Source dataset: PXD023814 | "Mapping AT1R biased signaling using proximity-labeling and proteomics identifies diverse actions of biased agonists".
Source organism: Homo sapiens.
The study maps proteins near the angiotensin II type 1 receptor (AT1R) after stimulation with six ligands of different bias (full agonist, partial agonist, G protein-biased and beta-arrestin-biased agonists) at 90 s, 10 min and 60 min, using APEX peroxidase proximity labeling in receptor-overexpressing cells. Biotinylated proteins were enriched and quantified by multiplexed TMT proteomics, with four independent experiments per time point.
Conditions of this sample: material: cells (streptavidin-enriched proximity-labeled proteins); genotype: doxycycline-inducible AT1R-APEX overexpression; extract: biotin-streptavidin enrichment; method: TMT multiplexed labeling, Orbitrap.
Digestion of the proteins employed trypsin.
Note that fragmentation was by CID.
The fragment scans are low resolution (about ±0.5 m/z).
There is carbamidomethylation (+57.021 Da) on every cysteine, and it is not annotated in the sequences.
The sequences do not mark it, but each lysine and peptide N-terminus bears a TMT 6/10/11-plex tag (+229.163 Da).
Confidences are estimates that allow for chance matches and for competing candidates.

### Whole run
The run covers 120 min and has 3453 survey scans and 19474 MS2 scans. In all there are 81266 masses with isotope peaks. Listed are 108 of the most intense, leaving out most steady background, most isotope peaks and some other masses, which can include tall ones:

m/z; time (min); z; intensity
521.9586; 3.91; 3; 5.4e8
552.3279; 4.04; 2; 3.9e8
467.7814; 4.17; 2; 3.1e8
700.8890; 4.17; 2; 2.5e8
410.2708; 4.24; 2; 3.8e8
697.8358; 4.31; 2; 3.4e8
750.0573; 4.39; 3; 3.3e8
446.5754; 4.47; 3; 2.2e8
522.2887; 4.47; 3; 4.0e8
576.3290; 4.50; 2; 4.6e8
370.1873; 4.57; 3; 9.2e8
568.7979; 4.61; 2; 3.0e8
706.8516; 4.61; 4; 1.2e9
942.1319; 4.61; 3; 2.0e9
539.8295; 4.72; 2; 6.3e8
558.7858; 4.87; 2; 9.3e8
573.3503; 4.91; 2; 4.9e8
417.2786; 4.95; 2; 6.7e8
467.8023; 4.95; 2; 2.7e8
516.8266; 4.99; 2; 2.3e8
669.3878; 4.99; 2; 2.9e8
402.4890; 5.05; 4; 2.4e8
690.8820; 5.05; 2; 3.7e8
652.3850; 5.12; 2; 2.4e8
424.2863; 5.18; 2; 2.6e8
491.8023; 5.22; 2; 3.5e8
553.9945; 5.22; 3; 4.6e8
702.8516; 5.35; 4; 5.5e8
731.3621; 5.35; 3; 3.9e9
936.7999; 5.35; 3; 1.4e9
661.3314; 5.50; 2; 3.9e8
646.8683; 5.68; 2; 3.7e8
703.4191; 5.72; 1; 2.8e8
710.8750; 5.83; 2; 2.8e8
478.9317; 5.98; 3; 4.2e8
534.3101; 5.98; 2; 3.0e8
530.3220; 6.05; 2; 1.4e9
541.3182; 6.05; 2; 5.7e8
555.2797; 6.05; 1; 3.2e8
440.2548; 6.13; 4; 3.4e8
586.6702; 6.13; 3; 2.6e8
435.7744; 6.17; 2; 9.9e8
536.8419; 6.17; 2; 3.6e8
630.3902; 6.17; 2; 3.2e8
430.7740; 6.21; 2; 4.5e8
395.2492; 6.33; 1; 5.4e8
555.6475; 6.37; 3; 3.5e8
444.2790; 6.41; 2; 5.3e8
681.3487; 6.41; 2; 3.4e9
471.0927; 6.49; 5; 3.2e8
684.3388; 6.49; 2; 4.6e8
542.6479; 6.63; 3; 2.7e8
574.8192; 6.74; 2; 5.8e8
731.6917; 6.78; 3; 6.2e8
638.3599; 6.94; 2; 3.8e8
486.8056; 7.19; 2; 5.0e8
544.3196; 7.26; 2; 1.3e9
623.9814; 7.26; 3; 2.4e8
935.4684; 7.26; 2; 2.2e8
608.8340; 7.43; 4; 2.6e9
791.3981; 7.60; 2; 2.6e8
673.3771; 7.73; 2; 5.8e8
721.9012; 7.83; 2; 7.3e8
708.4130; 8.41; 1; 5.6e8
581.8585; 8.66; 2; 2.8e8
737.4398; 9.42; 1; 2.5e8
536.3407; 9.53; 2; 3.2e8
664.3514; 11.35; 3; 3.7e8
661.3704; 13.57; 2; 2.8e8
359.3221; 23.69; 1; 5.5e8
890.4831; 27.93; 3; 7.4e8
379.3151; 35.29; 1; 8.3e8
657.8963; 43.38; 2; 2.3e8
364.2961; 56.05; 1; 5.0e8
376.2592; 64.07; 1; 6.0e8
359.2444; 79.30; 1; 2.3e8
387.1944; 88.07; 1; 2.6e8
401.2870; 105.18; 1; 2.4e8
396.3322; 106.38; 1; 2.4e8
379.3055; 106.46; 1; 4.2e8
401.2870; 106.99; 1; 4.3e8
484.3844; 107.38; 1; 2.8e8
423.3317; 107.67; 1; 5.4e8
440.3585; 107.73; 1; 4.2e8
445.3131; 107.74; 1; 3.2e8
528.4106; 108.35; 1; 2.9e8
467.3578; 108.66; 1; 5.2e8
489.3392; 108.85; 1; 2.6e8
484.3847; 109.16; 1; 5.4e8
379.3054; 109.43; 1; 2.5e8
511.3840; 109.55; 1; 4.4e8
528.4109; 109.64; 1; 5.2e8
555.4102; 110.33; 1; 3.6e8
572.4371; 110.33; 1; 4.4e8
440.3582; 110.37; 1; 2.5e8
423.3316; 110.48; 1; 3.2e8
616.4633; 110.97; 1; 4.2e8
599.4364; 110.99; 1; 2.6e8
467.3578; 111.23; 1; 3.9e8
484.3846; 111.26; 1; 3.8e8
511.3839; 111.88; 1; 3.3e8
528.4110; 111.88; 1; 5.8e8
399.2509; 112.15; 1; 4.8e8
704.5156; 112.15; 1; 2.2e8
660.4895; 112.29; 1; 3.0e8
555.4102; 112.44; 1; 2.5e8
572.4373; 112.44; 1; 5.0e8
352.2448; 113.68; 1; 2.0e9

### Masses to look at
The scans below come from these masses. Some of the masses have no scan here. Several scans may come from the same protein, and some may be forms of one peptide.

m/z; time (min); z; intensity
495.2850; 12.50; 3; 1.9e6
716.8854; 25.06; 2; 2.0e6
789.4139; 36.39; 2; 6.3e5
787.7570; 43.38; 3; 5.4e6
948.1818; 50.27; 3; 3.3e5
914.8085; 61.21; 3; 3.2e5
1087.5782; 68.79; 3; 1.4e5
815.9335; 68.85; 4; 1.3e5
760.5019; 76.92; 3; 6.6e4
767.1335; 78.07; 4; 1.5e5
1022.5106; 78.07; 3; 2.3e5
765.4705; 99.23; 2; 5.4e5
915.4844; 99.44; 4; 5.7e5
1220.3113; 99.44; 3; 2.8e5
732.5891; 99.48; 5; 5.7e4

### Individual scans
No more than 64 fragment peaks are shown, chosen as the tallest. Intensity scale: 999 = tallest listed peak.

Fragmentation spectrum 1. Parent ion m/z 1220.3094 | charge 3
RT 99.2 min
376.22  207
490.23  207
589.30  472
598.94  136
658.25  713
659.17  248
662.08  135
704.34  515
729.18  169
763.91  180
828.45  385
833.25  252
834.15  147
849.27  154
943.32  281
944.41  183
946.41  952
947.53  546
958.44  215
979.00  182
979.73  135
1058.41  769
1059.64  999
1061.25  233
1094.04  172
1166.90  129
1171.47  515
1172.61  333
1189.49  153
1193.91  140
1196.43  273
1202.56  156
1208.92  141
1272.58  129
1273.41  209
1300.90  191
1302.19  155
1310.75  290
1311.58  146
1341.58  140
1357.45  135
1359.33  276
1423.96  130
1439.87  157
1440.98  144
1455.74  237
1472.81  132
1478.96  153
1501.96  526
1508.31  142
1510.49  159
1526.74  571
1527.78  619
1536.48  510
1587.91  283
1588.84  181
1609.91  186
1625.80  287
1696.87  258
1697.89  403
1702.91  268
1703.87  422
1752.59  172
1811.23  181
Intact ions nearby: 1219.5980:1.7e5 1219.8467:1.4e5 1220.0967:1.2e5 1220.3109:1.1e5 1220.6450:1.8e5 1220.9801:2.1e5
Marked peaks:
mz,ion
376.22,y1 +K
490.23,y2 +N
589.30,y3 +V
704.34,y4 +D
833.25,y5 +E
946.41,y6 +L
1059.64,y7 +I
1196.43,y8 +H
598.94,y8²⁺
1310.75,y9 +N
1439.87,y10 +E
1526.74,y11 +S
763.91,y11²⁺
1625.80,y12 +V
1696.87,y13 +A
979.00,y15²⁺ +FL
1094.04,y17²⁺ +DD
1193.91,y19²⁺ +SI
658.25,b4
729.18,b5 +A
828.45,b6 +V
943.32,b7 +D
1058.41,b8 +D
1171.47,b9 +I
1272.58,b10 +T
1472.81,b12 +SI
1587.91,b13 +D
1702.91,b14 +D
1357.45,b23²⁺
1341.58,b11-H2O
1300.90,b22²⁺ or y21²⁺
659.17,b4+i
834.15,y5+i
944.41,b7+i
947.53,y6+i
1172.61,b9+i
1311.58,y9+i
1440.98,y10+i
1588.84,b13+i
Rank 1: VLTDAVDDITSIDDFLAVSENHILEDVNK [very high]
From: Catenin alpha-1 (CTNNA1, P35221)

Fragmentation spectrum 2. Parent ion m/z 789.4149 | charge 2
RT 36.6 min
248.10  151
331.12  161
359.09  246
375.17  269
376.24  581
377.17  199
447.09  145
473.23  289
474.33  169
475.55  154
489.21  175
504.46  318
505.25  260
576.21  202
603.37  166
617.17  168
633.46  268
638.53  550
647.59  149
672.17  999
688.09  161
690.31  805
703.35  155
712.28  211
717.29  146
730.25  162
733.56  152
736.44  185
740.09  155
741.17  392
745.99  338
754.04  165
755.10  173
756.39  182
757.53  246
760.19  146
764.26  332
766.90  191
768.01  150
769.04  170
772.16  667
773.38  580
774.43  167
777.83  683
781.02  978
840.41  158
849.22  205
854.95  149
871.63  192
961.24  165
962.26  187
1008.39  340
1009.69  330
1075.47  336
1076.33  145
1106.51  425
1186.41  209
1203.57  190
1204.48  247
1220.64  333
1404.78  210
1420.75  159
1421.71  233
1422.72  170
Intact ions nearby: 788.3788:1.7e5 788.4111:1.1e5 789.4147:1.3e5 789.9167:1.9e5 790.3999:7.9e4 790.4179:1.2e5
Marked peaks:
mz,ion
375.17,y3 +AER
504.46,y4 +E
617.17,y5 +L
730.25,y6 +L
1008.39,y8 +FM
359.09,b1 +E
473.23,b2 +N
717.29,b4 +PF
1203.57,b8
712.28,y6-H2O
331.12,a1
Rank 1: ENPFMLLEAER [very high]
From: Taperin (TPRN, Q4KMQ1)

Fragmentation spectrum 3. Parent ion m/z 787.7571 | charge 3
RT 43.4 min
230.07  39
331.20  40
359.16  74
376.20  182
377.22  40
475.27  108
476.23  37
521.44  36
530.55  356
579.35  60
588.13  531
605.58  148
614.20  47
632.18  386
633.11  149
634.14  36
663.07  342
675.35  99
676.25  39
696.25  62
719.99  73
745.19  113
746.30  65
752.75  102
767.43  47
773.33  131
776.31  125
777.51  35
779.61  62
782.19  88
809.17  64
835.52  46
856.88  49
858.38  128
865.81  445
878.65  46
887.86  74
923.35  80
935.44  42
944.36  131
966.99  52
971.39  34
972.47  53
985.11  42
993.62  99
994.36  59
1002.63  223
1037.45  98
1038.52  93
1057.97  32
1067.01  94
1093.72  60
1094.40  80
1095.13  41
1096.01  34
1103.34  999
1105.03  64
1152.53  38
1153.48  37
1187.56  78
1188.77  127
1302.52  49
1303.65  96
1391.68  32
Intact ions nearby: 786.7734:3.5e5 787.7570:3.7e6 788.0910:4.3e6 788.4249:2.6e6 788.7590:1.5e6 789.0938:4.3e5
Marked peaks: no ion series assigned
Rank 1: no peptide assigned

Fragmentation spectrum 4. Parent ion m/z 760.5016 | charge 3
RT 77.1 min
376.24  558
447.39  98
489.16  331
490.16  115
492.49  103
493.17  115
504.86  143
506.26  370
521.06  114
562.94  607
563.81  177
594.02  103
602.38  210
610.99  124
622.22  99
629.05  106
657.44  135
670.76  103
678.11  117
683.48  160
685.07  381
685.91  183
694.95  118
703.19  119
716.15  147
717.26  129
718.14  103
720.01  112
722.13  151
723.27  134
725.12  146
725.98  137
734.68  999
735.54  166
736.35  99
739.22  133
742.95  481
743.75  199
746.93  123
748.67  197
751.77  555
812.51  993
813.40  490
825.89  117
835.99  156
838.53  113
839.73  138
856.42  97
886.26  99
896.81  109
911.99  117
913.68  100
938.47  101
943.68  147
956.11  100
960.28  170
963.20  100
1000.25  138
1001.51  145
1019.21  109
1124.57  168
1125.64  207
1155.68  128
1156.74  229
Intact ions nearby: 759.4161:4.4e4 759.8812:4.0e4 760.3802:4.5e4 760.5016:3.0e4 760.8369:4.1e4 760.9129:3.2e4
Marked peaks:
mz,ion
376.24,y1 +K
489.16,y2 +L
602.38,y3 +I
812.51,y5 +PL
1155.68,y8 +PFV
960.28,y13²⁺
506.26,b5²⁺
1124.57,b6 +I
562.94,b6²⁺
685.07,b8²⁺ +PF
734.68,b9²⁺ +V
839.73,b11²⁺ +PL
943.68,b13-H2O²⁺
490.16,y2+i
813.40,y5+i
Rank 1: MKPPVIPFVPLILK [very high]
From: Rap guanine nucleotide exchange factor-like 1 (RAPGEFL1, Q9UHV5)

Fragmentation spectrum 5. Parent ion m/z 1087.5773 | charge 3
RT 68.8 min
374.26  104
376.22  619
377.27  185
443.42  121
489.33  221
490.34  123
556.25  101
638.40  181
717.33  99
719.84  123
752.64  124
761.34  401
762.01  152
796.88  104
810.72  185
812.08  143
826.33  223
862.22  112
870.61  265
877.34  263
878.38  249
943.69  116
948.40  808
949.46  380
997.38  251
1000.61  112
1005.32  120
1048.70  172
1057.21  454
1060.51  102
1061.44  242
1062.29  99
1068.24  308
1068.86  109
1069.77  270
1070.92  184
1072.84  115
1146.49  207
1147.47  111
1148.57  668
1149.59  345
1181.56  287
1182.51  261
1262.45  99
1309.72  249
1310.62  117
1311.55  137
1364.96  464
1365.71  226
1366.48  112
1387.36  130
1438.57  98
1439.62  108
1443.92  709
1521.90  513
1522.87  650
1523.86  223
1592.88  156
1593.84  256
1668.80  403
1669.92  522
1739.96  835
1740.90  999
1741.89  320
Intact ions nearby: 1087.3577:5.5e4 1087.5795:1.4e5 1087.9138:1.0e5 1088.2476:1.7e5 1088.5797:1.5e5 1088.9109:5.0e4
Marked peaks:
mz,ion
376.22,y1 +K
489.33,y2 +I
717.33,y4 +DL
877.34,y5 +C
948.40,y6 +A
1061.44,y7 +I
1148.57,y8 +S
1521.90,y11 +PYI
1592.88,y12 +A
796.88,y12²⁺
997.38,b7
1068.24,b8 +A
1181.56,b9 +L
1309.72,b10 +Q
1438.57,b11 +E
1668.80,b13 +TE
1739.96,b14 +A
870.61,b14²⁺
1000.61,b16²⁺ +PY
1057.21,b17²⁺ +I
761.34,b12-H2O²⁺ or y11²⁺
377.27,y1+i
949.46,y6+i
1062.29,y7+i
1149.59,y8+i
1182.51,b9+i
1310.62,b10+i
1439.62,b11+i
1740.90,b14+i
Rank 1: EPENINAALQETEAPYISIACDLIK [very high]
From: Reticulon-4 (RTN4, Q9NQC3)

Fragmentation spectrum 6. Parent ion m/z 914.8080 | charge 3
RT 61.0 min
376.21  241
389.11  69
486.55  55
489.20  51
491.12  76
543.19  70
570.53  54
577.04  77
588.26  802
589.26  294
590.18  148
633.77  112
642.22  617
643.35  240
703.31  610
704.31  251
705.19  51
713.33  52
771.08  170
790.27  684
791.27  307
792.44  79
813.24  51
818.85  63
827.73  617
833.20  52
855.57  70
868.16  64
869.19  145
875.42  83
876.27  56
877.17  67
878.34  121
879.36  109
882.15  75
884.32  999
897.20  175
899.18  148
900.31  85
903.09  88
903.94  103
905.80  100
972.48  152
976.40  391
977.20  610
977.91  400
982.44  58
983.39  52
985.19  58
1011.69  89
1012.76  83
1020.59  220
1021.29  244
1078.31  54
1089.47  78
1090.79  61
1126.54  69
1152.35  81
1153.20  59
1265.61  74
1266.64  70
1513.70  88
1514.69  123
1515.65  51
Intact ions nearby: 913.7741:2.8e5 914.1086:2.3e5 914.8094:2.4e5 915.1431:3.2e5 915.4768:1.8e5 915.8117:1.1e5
Marked peaks:
mz,ion
376.21,y1 +K
491.12,y2 +D
588.26,y3 +P
703.31,y4 +D
790.27,y5 +S
976.40,y6 +W
1089.47,y7 +L
543.19,b3 +PTD
642.22,b4 +V
982.44,b7 +PDQ
1265.61,b10 +GLL
633.77,b10²⁺
713.33,b11²⁺ +C
771.08,b12²⁺ +D
827.73,b13²⁺ +L
884.32,b14²⁺ +L
977.20,b15²⁺ +W
1020.59,b16²⁺ +S
1126.54,b18²⁺ +DP
1011.69,b16-H2O²⁺
875.42,b14-H2O²⁺ or b14-NH3²⁺
589.26,y3+i
643.35,b4+i
704.31,y4+i
791.27,y5+i
1266.64,b10+i
Rank 1: PTDVPDQGLLCDLLWSDPDK [very high]
From: Serine/threonine-protein phosphatase PP1-alpha catalytic subunit (PPP1CA, P62136) (or a close relative)

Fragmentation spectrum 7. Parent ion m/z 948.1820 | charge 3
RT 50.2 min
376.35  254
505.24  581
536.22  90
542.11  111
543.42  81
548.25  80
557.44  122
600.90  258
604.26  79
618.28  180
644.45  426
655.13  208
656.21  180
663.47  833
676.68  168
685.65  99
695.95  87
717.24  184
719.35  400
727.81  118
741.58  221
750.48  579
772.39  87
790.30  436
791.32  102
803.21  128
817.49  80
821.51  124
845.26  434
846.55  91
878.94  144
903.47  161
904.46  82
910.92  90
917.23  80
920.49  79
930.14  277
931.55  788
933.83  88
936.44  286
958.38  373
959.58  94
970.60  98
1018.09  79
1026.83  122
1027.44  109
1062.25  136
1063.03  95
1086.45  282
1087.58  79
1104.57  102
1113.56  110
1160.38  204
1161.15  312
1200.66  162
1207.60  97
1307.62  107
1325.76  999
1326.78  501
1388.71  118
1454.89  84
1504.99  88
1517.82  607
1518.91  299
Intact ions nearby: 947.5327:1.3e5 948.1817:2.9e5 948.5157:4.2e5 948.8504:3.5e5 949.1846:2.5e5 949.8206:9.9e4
Marked peaks:
mz,ion
505.24,y2 +EK
618.28,y3 +L
719.35,y4 +T
790.30,y5 +A
903.47,y6 +L
1113.56,y8 +PL
557.44,y8²⁺
1325.76,y10 +PD
663.47,y10²⁺
727.81,y11²⁺ +E
878.94,y14²⁺ +NST
604.26,b3 +DQM
717.24,b4 +L
845.26,b5 +Q
958.38,b6 +I
1086.45,b7 +Q
1200.66,b8 +N
600.90,b8²⁺
644.45,b9²⁺ +S
1388.71,b10 +T
970.60,b15²⁺
1026.83,b16²⁺ +L
772.39,y5-H2O
1307.62,y10-H2O
750.48,b11-H2O²⁺
1018.09,b16-H2O²⁺
791.32,y5+i
904.46,y6+i
959.58,b6+i
1087.58,b7+i
1326.78,y10+i
Rank 1: DQMLQIQNSTEPDPLLATLEK [very high]
From: Serine/threonine-protein phosphatase 6 regulatory subunit 3 (PPP6R3, Q5H9R7)

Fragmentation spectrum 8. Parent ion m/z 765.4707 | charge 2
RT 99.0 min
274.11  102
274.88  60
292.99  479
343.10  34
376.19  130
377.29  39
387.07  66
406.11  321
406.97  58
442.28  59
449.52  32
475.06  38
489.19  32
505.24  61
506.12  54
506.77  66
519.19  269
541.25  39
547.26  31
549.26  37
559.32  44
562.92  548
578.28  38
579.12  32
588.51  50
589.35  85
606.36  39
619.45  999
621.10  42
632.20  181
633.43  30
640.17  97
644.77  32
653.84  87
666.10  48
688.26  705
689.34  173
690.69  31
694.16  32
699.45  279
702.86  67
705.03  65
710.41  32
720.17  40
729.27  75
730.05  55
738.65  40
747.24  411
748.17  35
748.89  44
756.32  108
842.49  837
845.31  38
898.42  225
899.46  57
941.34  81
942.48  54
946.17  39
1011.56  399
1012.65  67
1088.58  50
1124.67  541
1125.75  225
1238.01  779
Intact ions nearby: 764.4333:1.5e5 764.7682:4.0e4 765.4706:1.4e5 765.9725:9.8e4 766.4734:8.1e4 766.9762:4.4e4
Marked peaks:
mz,ion
292.99,y2 +CN
406.11,y3 +L
519.19,y4 +L
632.20,y5 +L
842.49,y7 +PL
941.34,y8 +V
1088.58,y9 +F
343.10,b1 +L
442.28,b2 +V
589.35,b3 +F
688.26,b4 +V
898.42,b6 +PL
1011.56,b7 +L
1124.67,b8 +L
756.32,precursor-H2O²⁺
406.97,y3+i
689.34,b4+i
899.46,b6+i
942.48,y8+i
1012.65,b7+i
1125.75,b8+i
Rank 1: LVFVPLLLLCN [very high]
From: Equilibrative nucleoside transporter 1 (SLC29A1, Q99808)

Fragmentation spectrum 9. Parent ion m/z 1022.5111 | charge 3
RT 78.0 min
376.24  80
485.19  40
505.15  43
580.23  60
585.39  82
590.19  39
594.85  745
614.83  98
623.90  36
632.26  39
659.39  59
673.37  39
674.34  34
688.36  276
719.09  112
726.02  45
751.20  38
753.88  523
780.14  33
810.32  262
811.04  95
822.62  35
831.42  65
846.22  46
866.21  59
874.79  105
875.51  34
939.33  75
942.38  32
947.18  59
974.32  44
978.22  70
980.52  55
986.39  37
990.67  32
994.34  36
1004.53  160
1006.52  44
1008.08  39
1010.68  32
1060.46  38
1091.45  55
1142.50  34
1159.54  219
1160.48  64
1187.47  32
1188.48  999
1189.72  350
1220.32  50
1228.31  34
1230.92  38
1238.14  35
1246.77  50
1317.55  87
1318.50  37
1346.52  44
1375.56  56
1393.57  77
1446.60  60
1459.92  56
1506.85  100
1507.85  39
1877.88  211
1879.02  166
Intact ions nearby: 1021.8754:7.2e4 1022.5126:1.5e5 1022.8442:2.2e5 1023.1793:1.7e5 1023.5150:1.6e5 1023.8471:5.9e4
Marked peaks:
mz,ion
376.24,y1 +K
505.15,y2 +E
751.20,y4 +MD
994.34,y6 +QD
1091.45,y7 +P
1188.48,y8 +P
594.85,y8²⁺
1317.55,y9 +E
659.39,y9²⁺
1446.60,y10 +E
590.19,b3 +AEC
1060.46,b7
1159.54,b8 +V
1393.57,b10 +SF
1506.85,b11 +I
753.88,b11²⁺
810.32,b12²⁺ +I
874.79,b13²⁺ +E
1877.88,b14 +E
939.33,b14²⁺
1375.56,b10-H2O
1160.48,b8+i
1507.85,b11+i
1879.02,b14+i
Rank 1: AECLEDLVSFIIEEPPQDMDEK [very high]
From: Serine/threonine-protein phosphatase 6 regulatory subunit 3 (PPP6R3, Q5H9R7)

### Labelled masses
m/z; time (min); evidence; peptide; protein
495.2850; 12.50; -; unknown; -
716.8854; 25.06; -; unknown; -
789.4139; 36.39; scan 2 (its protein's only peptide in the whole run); ENPFMLLEAER; TPRN (rests on one peptide)
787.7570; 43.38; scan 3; unknown; -
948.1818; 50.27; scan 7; DQMLQIQNSTEPDPLLATLEK; PPP6R3
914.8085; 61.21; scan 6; PTDVPDQGLLCDLLWSDPDK; PPP1CA (or a close relative)
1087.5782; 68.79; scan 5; EPENINAALQETEAPYISIACDLIK; RTN4
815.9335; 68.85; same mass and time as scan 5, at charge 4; EPENINAALQETEAPYISIACDLIK; RTN4
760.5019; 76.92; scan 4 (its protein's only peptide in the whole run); MKPPVIPFVPLILK; RAPGEFL1 (rests on one peptide)
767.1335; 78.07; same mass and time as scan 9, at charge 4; AECLEDLVSFIIEEPPQDMDEK; PPP6R3
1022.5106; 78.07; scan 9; AECLEDLVSFIIEEPPQDMDEK; PPP6R3
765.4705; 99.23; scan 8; LVFVPLLLLCN; SLC29A1
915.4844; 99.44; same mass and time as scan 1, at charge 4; VLTDAVDDITSIDDFLAVSENHILEDVNK; CTNNA1
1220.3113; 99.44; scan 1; VLTDAVDDITSIDDFLAVSENHILEDVNK; CTNNA1
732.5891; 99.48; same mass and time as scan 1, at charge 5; VLTDAVDDITSIDDFLAVSENHILEDVNK; CTNNA1

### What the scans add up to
- Scans 7 and 9: 2 peptides of Serine/threonine-protein phosphatase 6 regulatory subunit 3 (PPP6R3, Q5H9R7). These scans cover residues 51-72 and 224-244 of its 873 residues.